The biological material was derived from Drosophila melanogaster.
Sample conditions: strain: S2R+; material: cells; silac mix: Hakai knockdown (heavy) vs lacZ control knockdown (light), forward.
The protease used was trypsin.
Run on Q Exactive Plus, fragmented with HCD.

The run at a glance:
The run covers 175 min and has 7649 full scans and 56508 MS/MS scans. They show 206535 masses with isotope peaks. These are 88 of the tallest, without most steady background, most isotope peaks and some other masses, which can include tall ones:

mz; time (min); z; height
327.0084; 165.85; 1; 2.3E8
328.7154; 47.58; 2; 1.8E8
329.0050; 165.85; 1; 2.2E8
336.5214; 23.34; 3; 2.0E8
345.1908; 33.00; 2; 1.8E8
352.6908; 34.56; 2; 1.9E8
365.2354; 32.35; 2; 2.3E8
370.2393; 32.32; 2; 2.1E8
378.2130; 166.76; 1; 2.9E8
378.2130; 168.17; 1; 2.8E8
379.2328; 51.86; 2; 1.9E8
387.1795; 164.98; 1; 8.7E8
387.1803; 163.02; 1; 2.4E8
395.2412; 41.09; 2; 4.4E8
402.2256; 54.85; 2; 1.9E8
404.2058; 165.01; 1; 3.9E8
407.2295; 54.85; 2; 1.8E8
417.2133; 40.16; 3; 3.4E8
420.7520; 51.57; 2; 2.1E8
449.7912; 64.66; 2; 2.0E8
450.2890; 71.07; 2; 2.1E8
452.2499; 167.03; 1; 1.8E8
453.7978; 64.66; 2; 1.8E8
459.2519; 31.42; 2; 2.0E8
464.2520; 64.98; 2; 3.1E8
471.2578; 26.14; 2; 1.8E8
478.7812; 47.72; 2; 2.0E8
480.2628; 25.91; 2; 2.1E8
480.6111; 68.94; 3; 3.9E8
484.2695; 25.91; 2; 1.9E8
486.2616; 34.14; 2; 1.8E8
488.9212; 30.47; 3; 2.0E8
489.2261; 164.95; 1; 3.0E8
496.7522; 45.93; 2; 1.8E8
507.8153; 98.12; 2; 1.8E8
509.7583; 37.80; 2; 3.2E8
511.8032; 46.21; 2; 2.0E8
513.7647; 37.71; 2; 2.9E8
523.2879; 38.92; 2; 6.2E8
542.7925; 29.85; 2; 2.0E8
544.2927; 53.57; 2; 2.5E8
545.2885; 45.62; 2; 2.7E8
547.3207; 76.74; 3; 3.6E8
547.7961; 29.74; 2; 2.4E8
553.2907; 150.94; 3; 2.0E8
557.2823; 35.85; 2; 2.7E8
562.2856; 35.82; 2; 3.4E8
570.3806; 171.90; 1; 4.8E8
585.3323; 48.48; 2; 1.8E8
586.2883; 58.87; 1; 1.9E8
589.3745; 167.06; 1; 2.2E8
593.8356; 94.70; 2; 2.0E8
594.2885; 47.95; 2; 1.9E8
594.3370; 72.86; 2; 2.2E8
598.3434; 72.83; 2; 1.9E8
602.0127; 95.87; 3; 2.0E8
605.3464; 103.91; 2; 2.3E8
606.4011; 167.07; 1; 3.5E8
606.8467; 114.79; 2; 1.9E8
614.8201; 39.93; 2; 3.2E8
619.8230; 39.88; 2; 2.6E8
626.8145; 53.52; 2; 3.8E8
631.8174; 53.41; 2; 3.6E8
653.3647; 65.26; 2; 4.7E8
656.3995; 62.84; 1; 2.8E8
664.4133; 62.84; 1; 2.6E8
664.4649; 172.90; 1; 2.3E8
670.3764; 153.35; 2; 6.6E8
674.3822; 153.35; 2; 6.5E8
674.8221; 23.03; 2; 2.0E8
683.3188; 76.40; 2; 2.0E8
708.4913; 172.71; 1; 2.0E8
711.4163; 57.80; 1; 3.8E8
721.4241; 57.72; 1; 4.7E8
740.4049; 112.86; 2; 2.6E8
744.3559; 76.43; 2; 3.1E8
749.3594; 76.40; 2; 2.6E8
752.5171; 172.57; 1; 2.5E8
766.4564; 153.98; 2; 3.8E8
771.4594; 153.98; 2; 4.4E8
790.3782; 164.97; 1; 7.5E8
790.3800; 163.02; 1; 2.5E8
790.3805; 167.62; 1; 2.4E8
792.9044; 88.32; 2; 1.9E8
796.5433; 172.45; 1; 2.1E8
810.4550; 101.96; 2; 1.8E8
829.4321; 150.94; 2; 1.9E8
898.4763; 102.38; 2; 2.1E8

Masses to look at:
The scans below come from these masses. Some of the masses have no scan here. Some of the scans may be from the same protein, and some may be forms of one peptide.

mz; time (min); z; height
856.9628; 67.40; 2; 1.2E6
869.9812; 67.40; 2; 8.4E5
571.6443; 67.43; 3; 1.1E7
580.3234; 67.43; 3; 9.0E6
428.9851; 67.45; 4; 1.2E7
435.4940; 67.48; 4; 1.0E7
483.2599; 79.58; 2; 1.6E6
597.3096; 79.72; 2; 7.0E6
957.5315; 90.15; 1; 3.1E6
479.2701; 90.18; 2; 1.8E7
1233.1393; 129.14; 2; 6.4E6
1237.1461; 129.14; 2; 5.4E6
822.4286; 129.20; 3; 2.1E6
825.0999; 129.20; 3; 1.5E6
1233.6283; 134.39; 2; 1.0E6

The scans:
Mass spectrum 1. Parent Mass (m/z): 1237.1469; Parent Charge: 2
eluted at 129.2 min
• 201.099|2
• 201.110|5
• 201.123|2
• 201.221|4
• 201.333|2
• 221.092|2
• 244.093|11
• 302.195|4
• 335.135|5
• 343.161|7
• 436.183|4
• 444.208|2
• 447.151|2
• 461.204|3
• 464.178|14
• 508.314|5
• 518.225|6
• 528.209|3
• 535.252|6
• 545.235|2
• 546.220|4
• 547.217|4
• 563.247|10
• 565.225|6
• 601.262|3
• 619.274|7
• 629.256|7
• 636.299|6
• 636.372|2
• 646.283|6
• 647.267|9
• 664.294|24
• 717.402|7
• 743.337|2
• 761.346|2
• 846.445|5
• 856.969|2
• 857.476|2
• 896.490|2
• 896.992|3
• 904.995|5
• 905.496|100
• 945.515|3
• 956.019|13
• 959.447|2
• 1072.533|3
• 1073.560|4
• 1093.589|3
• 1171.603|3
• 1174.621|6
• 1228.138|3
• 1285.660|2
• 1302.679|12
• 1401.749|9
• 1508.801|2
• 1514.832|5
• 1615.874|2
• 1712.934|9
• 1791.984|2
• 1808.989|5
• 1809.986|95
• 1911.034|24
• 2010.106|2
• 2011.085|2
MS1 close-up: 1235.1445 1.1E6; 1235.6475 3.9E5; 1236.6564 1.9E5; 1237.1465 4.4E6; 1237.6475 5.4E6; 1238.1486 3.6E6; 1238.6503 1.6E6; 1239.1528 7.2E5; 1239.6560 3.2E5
Labelled peaks: y17++ = 905.496, y17 = 1809.986, b6 = 664.294, y18 = 1911.034, b4 = 464.178, y18++ = 956.019, y12 = 1302.679, int(NE) = 244.093, b5 = 563.247, b6-NH3 = 647.267, y16 = 1712.934, y13 = 1401.749, y7 = 717.402, int(NEV) = 343.161, a5 = 535.252, y11 = 1174.621, a6 = 636.299, b6-H2O = 646.283, y8 = 846.445, b3 = 335.135, y14 = 1514.832, int(PPTLV) = 508.314, b5-NH3 = 546.220, a4 = 436.183, y2 = 302.195, b11 = 1171.603, b10 = 1072.533, y9 = 945.515, y17-H2O++ isotope = 896.992, precursor-H2O++ = 1228.138, y17-H2O = 1791.984, b4-NH3 = 447.151, y12-NH3 = 1285.660, b7 = 761.346, y19 = 2010.106, b7-H2O = 743.337, int(NEVT) = 444.208, y16++ isotope = 857.476, b9 = 959.447, y15 = 1615.874, b5-H2O = 545.235, y17-H2O++ = 896.490, int(PPTLVQ) = 636.372, y16++ = 856.969, b2 = 221.092, int(VT) = 201.123
Best match: GYNEVTPPTLVQTQVEGGSTLFK[Label:13C(6)15N(2)]
Chance of being right: 99%

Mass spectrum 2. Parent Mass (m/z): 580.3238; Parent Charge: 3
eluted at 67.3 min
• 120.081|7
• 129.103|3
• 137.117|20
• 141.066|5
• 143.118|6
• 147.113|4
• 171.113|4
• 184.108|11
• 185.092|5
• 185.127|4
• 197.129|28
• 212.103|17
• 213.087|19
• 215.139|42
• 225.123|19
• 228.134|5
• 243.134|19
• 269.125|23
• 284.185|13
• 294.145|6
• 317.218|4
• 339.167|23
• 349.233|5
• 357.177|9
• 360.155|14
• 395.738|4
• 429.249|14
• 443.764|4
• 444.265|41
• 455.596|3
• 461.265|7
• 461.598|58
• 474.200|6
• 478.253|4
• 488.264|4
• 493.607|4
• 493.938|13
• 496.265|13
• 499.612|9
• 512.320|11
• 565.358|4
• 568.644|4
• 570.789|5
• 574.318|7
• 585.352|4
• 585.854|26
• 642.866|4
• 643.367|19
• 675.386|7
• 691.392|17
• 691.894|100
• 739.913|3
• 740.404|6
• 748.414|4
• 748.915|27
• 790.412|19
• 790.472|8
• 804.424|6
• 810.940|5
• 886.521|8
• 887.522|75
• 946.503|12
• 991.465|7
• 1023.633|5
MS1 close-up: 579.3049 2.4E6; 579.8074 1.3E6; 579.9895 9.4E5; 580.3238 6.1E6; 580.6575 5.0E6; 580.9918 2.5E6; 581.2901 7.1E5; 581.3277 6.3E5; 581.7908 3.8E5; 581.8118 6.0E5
Labelled peaks: y11++ = 691.894, y7 = 887.522, y11+++ = 461.598, a2 = 215.139, y7++ = 444.265, y12++ = 748.915, y9++ = 585.854, b3-H2O = 339.167, b2 = 243.134, int(PD) = 213.087, b2-H2O = 225.123, y10++ = 643.367, int(NP) = 212.103, y3 = 429.249, int(PDF) = 360.155, int(FK[Label:13C(6)15N(2)]) = 284.185, int(PDFK[Label:13C(6)15N(2)]) = 496.265, int(NP-CO) = 184.108, y8++ = 512.320, y12+++ = 499.612, b3 = 357.177, y6 = 790.472, immonium F = 120.081, precursor-H2O+++ = 574.318, int(NPDF) = 474.200, y12-NH3++ = 740.404, int(PD-CO) = 185.092, y8 = 1023.633, int(LN) = 228.134, y4 = 565.358, y1 = 185.127, y6++ = 395.738, y12-H2O++ = 739.913
Best match: ELNPDFK[Label:13C(6)15N(2)]PPQK[Label:13C(6)15N(2)]PFR[Label:13C(6)15N(4)]
Chance of being right: 99%

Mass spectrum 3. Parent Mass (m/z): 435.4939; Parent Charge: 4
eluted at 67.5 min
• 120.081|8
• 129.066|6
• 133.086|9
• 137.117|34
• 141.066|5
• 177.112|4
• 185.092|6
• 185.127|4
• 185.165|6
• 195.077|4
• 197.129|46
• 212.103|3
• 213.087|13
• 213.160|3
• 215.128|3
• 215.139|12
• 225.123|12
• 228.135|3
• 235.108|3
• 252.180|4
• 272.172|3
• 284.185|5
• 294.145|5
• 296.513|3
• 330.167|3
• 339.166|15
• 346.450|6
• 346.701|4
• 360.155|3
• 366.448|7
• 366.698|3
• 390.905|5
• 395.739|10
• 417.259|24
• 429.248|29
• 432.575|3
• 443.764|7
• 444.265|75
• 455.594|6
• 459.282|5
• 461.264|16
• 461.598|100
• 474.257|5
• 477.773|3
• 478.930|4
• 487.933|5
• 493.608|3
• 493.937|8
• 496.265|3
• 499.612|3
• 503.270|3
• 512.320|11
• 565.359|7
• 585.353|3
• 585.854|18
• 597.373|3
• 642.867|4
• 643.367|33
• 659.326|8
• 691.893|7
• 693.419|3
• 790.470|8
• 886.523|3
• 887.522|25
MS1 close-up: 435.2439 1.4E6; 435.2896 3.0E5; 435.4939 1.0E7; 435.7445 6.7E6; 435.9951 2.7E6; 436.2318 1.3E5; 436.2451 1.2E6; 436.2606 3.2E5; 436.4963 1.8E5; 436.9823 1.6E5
Same neutral mass as scan 2, in a different charge state and at about the same time. Shared peaks include that scan's y7, y7++, y8++, y9++, y10++, y11++, y11+++ and y12+++.
Labelled peaks: y11+++ = 461.598, y7++ = 444.265, y10++ = 643.367, y3 = 429.248, y7 = 887.522, y9++ = 585.854, b3-H2O = 339.166, int(PD) = 213.087, b2-H2O = 225.123, a2 = 215.139, y8++ = 512.320, y6++ = 395.739, y6 = 790.470, immonium F = 120.081, y4 = 565.359, y11++ = 691.893, int(PD-CO) = 185.092, y11++++ = 346.450, int(FK[Label:13C(6)15N(2)]) = 284.185, int(K[Label:13C(6)15N(2)]PPQ) = 459.282, y9+++ = 390.905, y1 = 185.127, y11++++ isotope = 346.701, y12+++ = 499.612, int(PDFK[Label:13C(6)15N(2)]) = 496.265, int(PDF) = 360.155, y5 = 693.419, int(LN) = 228.135, y3++ = 215.128, y7+++ = 296.513, int(NP) = 212.103
Best match: ELNPDFK[Label:13C(6)15N(2)]PPQK[Label:13C(6)15N(2)]PFR[Label:13C(6)15N(4)]
Chance of being right: 99%

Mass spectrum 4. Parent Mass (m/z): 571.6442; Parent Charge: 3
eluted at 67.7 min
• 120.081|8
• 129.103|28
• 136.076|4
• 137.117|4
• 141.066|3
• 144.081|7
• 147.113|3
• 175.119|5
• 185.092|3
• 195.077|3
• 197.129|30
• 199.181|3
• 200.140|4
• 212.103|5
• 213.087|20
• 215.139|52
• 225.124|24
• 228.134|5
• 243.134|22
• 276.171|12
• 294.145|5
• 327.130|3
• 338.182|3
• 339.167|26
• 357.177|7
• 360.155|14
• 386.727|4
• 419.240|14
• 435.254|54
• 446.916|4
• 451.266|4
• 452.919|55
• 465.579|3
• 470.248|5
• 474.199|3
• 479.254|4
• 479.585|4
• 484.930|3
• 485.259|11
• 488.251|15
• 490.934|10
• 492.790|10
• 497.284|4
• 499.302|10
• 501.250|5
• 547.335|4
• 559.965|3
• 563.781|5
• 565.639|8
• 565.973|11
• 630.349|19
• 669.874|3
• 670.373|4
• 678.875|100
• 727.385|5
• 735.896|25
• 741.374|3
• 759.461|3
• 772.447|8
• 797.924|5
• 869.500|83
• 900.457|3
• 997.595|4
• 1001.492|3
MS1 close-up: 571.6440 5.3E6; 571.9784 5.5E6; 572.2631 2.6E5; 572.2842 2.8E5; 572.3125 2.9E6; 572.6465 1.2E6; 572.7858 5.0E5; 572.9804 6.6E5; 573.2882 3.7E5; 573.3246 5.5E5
Compared with scan 3, the neutral mass is about 26.04 Da lighter. Moved by the same mass, divided by the ion's charge: scan 3's y8++ to 499.302, y10++ to 630.349, y11++ to 678.875, y11+++ to 452.919, y12+++ to 490.934.
Labelled peaks: y11++ = 678.875, y7 = 869.500, y11+++ = 452.919, y7++ = 435.254, a2 = 215.139, b3-H2O = 339.167, y12++ = 735.896, b2-H2O = 225.124, b2 = 243.134, int(PD) = 213.087, y10++ = 630.349, int(PDFK) = 488.251, y3 = 419.240, int(PDF) = 360.155, int(FK) = 276.171, precursor-H2O+++ isotope = 565.973, y8++ = 499.302, y12+++ = 490.934, y6 = 772.447, immonium F = 120.081, precursor-H2O+++ = 565.639, b3 = 357.177, y1 = 175.119, int(NP) = 212.103, int(LN) = 228.134, y12-NH3++ = 727.385, y6++ = 386.727, y11-H2O++ isotope = 670.373, y8 = 997.595, y4 = 547.335, int(KPPQ) = 451.266, int(LN-CO) = 200.140, int(PD-CO) = 185.092, int(NPDF) = 474.199, y11-H2O++ = 669.874, int(NPD) = 327.130
Best match: ELNPDFKPPQKPFR
Chance of being right: 99%

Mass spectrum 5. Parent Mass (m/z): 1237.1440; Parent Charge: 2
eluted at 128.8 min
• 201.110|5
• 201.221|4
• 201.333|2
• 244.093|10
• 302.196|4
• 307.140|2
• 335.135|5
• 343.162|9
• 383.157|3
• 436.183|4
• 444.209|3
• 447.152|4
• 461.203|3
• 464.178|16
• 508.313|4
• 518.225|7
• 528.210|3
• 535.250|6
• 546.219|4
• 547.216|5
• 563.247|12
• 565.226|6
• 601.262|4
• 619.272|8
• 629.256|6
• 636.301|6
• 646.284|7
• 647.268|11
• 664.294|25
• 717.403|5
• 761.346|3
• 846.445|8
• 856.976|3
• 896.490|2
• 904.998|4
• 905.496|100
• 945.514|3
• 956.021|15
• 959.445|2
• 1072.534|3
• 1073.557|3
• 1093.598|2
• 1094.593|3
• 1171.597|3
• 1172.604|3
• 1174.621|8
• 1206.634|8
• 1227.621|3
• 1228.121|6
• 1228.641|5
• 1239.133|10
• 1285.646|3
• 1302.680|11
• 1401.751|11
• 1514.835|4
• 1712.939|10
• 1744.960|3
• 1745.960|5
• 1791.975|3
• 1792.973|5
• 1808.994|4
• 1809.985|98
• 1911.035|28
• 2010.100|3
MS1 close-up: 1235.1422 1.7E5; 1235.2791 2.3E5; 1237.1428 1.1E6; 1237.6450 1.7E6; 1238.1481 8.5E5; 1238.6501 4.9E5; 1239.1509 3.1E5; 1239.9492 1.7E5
Same precursor as scan 1 and at about the same time. Recurring here: that scan's y14, y16, y16++, y17, y17++, y18, y18++ and y19.
Labelled peaks: y17++ = 905.496, y17 = 1809.985, y18 = 1911.035, b6 = 664.294, b4 = 464.178, y18++ = 956.021, b5 = 563.247, y13 = 1401.751, y12 = 1302.680, b6-NH3 = 647.268, int(NE) = 244.093, y16 = 1712.939, int(NEV) = 343.162, y11 = 1174.621, y8 = 846.445, b6-H2O = 646.284, a6 = 636.301, a5 = 535.250, y7 = 717.403, b3 = 335.135, y17-NH3 = 1792.973, y2 = 302.196, b4-NH3 = 447.152, b5-NH3 = 546.219, y14 = 1514.835, int(PPTLV) = 508.313, a4 = 436.183, b10 = 1072.534, y9 = 945.514, b11 isotope = 1172.604, y19 = 2010.100, int(NEVT) = 444.209, y17-H2O = 1791.975, b7 = 761.346, b11 = 1171.597, y16++ = 856.976, y12-NH3 = 1285.646, b9 = 959.445, y17-H2O++ = 896.490, a3 = 307.140
Best match: GYNEVTPPTLVQTQVEGGSTLFK[Label:13C(6)15N(2)]
Chance of being right: 99%

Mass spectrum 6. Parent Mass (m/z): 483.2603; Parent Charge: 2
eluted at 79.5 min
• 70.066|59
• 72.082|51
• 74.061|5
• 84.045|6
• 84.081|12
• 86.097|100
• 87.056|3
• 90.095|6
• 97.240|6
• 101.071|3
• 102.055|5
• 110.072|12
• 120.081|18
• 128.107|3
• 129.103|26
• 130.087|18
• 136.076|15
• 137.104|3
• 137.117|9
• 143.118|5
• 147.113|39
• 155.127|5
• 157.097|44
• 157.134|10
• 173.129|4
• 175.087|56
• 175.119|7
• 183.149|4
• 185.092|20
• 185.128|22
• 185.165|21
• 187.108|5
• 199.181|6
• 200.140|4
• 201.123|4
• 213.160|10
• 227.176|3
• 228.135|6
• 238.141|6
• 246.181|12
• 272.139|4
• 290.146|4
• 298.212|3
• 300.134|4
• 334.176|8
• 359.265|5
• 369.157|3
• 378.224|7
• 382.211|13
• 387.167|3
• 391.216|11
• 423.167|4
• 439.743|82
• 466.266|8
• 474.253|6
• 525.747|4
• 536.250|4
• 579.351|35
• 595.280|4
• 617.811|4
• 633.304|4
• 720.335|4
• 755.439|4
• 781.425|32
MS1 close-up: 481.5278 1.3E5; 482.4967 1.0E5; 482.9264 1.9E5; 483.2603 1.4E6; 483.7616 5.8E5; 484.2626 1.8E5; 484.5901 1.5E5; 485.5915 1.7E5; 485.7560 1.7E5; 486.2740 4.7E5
Labelled peaks: immonium L/I = 86.097, y7++ = 439.743, immonium P = 70.066, immonium V = 72.082, a2 = 157.097, y1 = 147.113, y5 = 579.351, y6 = 781.425, y1-H2O = 129.103, int(LV-CO) = 185.165, b2 = 185.092, y1-NH3 = 130.087, immonium Y = 136.076, y2 = 246.181, immonium K-NH3 = 84.081, y6++ = 391.216, int(LV) = 213.160, int(GYL) = 334.176, precursor-H2O++ = 474.253, y3 = 359.265, int(W[Oxidation]GYL) = 536.250, int(PW[Oxidation]) = 300.134, b6 = 720.335, int(PW[Oxidation]-CO) = 272.139, int(W[Oxidation]GY) = 423.167, int(PW[Oxidation]GYL) = 633.304, b3-H2O = 369.157, b3 = 387.167
Best match: SPW[Oxidation]GYLVK
Chance of being right: 90%

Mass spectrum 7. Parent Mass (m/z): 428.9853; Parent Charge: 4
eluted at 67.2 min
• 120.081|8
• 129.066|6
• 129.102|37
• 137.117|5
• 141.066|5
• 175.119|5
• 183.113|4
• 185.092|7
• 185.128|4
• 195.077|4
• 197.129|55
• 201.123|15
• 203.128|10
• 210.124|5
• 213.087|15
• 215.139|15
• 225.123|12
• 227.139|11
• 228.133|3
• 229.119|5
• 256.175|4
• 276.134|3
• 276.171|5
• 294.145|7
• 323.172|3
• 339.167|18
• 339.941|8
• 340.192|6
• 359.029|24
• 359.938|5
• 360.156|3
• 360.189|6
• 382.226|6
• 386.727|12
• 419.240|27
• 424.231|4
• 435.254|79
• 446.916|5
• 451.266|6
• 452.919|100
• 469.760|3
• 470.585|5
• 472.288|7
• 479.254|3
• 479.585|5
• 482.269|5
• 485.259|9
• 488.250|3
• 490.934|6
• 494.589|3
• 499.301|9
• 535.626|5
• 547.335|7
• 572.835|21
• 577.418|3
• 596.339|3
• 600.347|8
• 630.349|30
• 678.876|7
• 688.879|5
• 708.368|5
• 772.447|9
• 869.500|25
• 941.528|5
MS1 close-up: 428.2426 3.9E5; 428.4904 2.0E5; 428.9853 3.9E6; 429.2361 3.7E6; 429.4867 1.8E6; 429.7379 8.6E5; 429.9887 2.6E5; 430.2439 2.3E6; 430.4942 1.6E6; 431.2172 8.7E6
Same neutral mass as scan 4, at another charge and at about the same time. The peaks in common include scan 4's y6++, y7, y7++, y8++, y10++, y11++, y11+++ and y12+++.
Labelled peaks: y11+++ = 452.919, y7++ = 435.254, y10++ = 630.349, y3 = 419.240, y7 = 869.500, y9++ = 572.835, b3-H2O = 339.167, a2 = 215.139, int(PD) = 213.087, b2-H2O = 225.123, y6++ = 386.727, y8++ = 499.301, y6 = 772.447, y11++++ = 339.941, immonium F = 120.081, y4 = 547.335, int(PD-CO) = 185.092, y11++ = 678.876, y11++++ isotope = 340.192, int(KPPQ) = 451.266, y9+++ = 382.226, y12+++ = 490.934, y1 = 175.119, int(FK) = 276.171, y3++ = 210.124, int(PDF) = 360.156, int(PPQ) = 323.172, int(LN) = 228.133, int(PDFK) = 488.250
Best match: ELNPDFKPPQKPFR
Chance of being right: 99%

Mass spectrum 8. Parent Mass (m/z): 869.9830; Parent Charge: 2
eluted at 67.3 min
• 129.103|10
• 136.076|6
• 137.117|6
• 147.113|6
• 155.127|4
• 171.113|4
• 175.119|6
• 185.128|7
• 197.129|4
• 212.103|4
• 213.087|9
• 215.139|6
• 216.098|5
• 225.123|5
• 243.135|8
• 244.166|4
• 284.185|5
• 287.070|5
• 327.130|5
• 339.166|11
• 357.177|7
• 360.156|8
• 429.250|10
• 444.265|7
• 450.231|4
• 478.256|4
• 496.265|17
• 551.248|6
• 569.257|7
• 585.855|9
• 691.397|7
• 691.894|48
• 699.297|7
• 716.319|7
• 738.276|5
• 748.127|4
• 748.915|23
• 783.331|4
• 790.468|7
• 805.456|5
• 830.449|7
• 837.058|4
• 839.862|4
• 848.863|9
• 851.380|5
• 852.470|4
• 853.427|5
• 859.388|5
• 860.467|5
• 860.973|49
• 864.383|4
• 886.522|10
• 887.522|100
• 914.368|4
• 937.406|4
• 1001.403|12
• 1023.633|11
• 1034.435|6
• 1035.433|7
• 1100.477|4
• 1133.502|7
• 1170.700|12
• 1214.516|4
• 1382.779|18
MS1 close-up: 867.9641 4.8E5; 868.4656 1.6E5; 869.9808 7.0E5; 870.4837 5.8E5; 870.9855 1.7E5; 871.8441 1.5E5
Same neutral mass as scan 2, at another charge and at about the same time. The peaks in common include scan 2's y3, y6, y7, y7++, y8, y9++, y11++ and y12++.
Labelled peaks: y7 = 887.522, precursor-H2O++ = 860.973, y11++ = 691.894, y12++ = 748.915, y11 = 1382.779, int(PDFK[Label:13C(6)15N(2)]) = 496.265, y9 = 1170.700, y8 = 1023.633, b3-H2O = 339.166, y3 = 429.250, y9++ = 585.855, int(PD) = 213.087, b2 = 243.135, int(PDF) = 360.156, b6-NH3 = 699.297, y7++ = 444.265, y6 = 790.468, y1 = 185.128, b6 = 716.319, b3 = 357.177, b5 = 569.257, b5-H2O = 551.248, a2 = 215.139, int(FK[Label:13C(6)15N(2)]) = 284.185, int(NPD) = 327.130, y13++ = 805.456, b2-H2O = 225.123, int(NP) = 212.103
Best match: ELNPDFK[Label:13C(6)15N(2)]PPQK[Label:13C(6)15N(2)]PFR[Label:13C(6)15N(4)]
Chance of being right: 99%

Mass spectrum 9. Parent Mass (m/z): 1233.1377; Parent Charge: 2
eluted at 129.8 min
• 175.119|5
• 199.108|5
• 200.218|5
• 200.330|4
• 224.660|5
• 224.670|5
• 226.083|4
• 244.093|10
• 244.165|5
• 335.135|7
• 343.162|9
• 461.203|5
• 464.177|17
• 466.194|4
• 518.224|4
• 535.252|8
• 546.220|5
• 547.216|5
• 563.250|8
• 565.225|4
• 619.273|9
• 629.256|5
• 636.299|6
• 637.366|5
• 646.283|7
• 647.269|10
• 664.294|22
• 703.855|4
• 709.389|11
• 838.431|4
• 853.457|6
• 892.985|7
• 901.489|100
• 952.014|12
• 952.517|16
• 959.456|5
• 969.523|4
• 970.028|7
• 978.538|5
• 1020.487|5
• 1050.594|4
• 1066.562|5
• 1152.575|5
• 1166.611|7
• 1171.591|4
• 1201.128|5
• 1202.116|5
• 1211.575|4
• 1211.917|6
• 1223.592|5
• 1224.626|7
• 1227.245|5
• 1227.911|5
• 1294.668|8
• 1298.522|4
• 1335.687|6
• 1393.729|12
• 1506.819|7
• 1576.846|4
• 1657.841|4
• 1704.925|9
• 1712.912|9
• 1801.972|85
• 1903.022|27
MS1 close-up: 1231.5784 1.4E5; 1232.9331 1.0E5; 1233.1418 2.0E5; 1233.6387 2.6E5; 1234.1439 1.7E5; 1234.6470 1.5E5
Against scan 5, this peptide measures about 8.01 Da lighter. Shared peaks include that scan's b3, b4, b5, b6, b9 and b11. Shifted by that mass: that scan's y7 to 709.389, y8 to 838.431, y11 to 1166.611, y12 to 1294.668, y13 to 1393.729.
Labelled peaks: y17++ = 901.489, y17 = 1801.972, y18 = 1903.022, b6 = 664.294, b4 = 464.177, y18++ isotope = 952.517, y13 = 1393.729, y18++ = 952.014, y7 = 709.389, int(NE) = 244.093, b6-NH3 = 647.269, y16 = 1704.925, int(NEV) = 343.162, y12 = 1294.668, a5 = 535.252, b5 = 563.250, b3 = 335.135, y17-NH3++ = 892.985, y14 = 1506.819, b6-H2O = 646.283, y11 = 1166.611, precursor-NH3++ = 1224.626, a6 = 636.299, int(TP) = 199.108, b9 = 959.456, b5-NH3 = 546.220, b11 = 1171.591, y8 = 838.431, int(NE-H2O) = 226.083
Best match: GYNEVTPPTLVQTQVEGGSTLFK
Chance of being right: 99%

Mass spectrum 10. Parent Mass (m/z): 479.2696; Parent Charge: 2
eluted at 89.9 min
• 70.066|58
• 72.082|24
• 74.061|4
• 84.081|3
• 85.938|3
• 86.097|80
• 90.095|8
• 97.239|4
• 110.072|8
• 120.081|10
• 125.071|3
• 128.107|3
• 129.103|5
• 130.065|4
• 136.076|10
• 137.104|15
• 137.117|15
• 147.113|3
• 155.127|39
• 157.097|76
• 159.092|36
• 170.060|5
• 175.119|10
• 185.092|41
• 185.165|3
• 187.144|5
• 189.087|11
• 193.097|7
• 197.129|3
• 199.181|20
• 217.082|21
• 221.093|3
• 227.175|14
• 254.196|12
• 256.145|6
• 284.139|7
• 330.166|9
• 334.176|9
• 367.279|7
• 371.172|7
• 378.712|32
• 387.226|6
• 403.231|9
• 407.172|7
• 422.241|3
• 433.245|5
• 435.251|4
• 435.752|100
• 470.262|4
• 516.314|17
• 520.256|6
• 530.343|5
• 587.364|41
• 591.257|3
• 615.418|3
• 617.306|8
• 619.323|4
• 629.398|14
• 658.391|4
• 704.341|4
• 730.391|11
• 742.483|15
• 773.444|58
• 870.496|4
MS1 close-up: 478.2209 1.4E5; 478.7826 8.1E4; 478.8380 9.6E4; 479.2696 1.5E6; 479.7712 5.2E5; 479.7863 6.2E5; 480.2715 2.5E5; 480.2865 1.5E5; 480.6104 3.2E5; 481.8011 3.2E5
Compared with scan 6, the neutral mass is about 7.98 Da lighter. Recurring here: that scan's b2. Moved by the same mass, divided by the ion's charge: scan 6's y6 to 773.444, y6++ to 387.226, y7++ to 435.752.
Labelled peaks: y7++ = 435.752, immonium L/I = 86.097, a2 = 157.097, y6 = 773.444, immonium P = 70.066, y5 = 587.364, b2 = 185.092, y1 = 155.127, immonium W = 159.092, y6-NH3++ = 378.712, immonium V = 72.082, y1-H2O = 137.117, y2 = 254.196, immonium Y = 136.076, int(GYL) = 334.176, int(PWGYL) = 617.306, int(PW) = 284.139, int(WGY) = 407.172, int(GY-CO) = 193.097, y3 = 367.279, b3 = 371.172, y6++ = 387.226, int(PW-CO) = 256.145, int(WGYL) = 520.256, y4 = 530.343, int(GYLV) = 433.245, y7 = 870.496, b6 = 704.341, precursor-H2O++ = 470.262, b5 = 591.257, int(GY) = 221.093
Best match: SPWGYLVK[Label:13C(6)15N(2)]
Chance of being right: 99%

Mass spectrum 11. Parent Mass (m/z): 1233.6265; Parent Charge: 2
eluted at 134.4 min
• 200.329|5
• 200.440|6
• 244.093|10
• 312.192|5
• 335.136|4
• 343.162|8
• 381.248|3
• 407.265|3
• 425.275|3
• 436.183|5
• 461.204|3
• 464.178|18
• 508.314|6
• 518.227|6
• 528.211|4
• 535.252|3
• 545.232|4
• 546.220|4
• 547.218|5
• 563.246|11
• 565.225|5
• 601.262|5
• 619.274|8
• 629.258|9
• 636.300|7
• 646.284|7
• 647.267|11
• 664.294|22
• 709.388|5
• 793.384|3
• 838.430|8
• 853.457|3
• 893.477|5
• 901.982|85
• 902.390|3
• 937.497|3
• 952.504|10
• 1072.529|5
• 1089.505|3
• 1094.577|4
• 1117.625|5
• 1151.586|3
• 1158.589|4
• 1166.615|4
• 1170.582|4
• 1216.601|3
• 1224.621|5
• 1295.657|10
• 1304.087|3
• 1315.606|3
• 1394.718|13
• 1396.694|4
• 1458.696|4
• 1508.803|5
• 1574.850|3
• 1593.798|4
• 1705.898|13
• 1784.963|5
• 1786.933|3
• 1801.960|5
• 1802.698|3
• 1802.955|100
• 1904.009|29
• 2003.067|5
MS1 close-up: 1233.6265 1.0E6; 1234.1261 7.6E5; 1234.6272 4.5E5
Relative to scan 9, this peptide measures about 0.98 Da heavier. Recurring here: scan 9's b3, b4, b5, b6, y7, y8 and y11. Shifted by that mass, divided by the ion's charge: scan 9's y12 to 1295.657, y13 to 1394.718, y16 to 1705.898, y17 to 1802.955, y17++ to 901.982.
Labelled peaks: y17 = 1802.955, y17++ = 901.982, y18 = 1904.009, b6 = 664.294, b4 = 464.178, y16 = 1705.898, y13 = 1394.718, b6-NH3 = 647.267, b5 = 563.246, int(NE) = 244.093, y18++ = 952.504, y12 = 1295.657, int(NEV) = 343.162, y8 = 838.430, b6-H2O = 646.284, a6 = 636.300, y4 = 508.314, y7 = 709.388, y19 = 2003.067, a4 = 436.183, y17-NH3++ = 893.477, precursor-H2O++ = 1224.621, int(PTL) = 312.192, b10 = 1072.529, b3 = 335.136, y11 = 1166.615, b5-H2O = 545.232, b5-NH3 = 546.220, a5 = 535.252, y3 = 407.265, y16++ = 853.457, y9 = 937.497
Best match: GYNEVTPPTLVQ[Deamidated]TQVEGGSTLFK
Chance of being right: 95%
Close rivals: GYNEVTPPTLVQTQ[Deamidated]VEGGSTLFK, 5%

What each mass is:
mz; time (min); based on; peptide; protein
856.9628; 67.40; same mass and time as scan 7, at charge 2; ELNPDFKPPQKPFR; AsnRS
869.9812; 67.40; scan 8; ELNPDFK[Label:13C(6)15N(2)]PPQK[Label:13C(6)15N(2)]PFR[Label:13C(6)15N(4)]; AsnRS
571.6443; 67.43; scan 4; ELNPDFKPPQKPFR; AsnRS
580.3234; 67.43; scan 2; ELNPDFK[Label:13C(6)15N(2)]PPQK[Label:13C(6)15N(2)]PFR[Label:13C(6)15N(4)]; AsnRS
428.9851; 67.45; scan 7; ELNPDFKPPQKPFR; AsnRS
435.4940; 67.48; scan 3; ELNPDFK[Label:13C(6)15N(2)]PPQK[Label:13C(6)15N(2)]PFR[Label:13C(6)15N(4)]; AsnRS
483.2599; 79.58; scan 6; SPW[Oxidation]GYLVK; AsnRS
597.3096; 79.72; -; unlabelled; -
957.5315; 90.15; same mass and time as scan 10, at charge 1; SPWGYLVK[Label:13C(6)15N(2)]; AsnRS
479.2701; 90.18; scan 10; SPWGYLVK[Label:13C(6)15N(2)]; AsnRS
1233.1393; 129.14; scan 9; GYNEVTPPTLVQTQVEGGSTLFK; AsnRS
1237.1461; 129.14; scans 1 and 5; GYNEVTPPTLVQTQVEGGSTLFK[Label:13C(6)15N(2)]; AsnRS
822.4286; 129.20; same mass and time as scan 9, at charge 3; GYNEVTPPTLVQTQVEGGSTLFK; AsnRS
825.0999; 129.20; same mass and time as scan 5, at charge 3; GYNEVTPPTLVQTQVEGGSTLFK[Label:13C(6)15N(2)]; AsnRS
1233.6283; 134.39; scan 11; GYNEVTPPTLVQ[Deamidated]TQVEGGSTLFK (site uncertain); AsnRS

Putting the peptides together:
- Scans 1, 2, 3, 4, 5, 6, 7, 8, 9, 10 and 11: 3 peptides of Asparagine--tRNA ligase, cytoplasmic (AsnRS, Q9V434). These scans cover residues 274-296 and 378-399 of its 558 residues.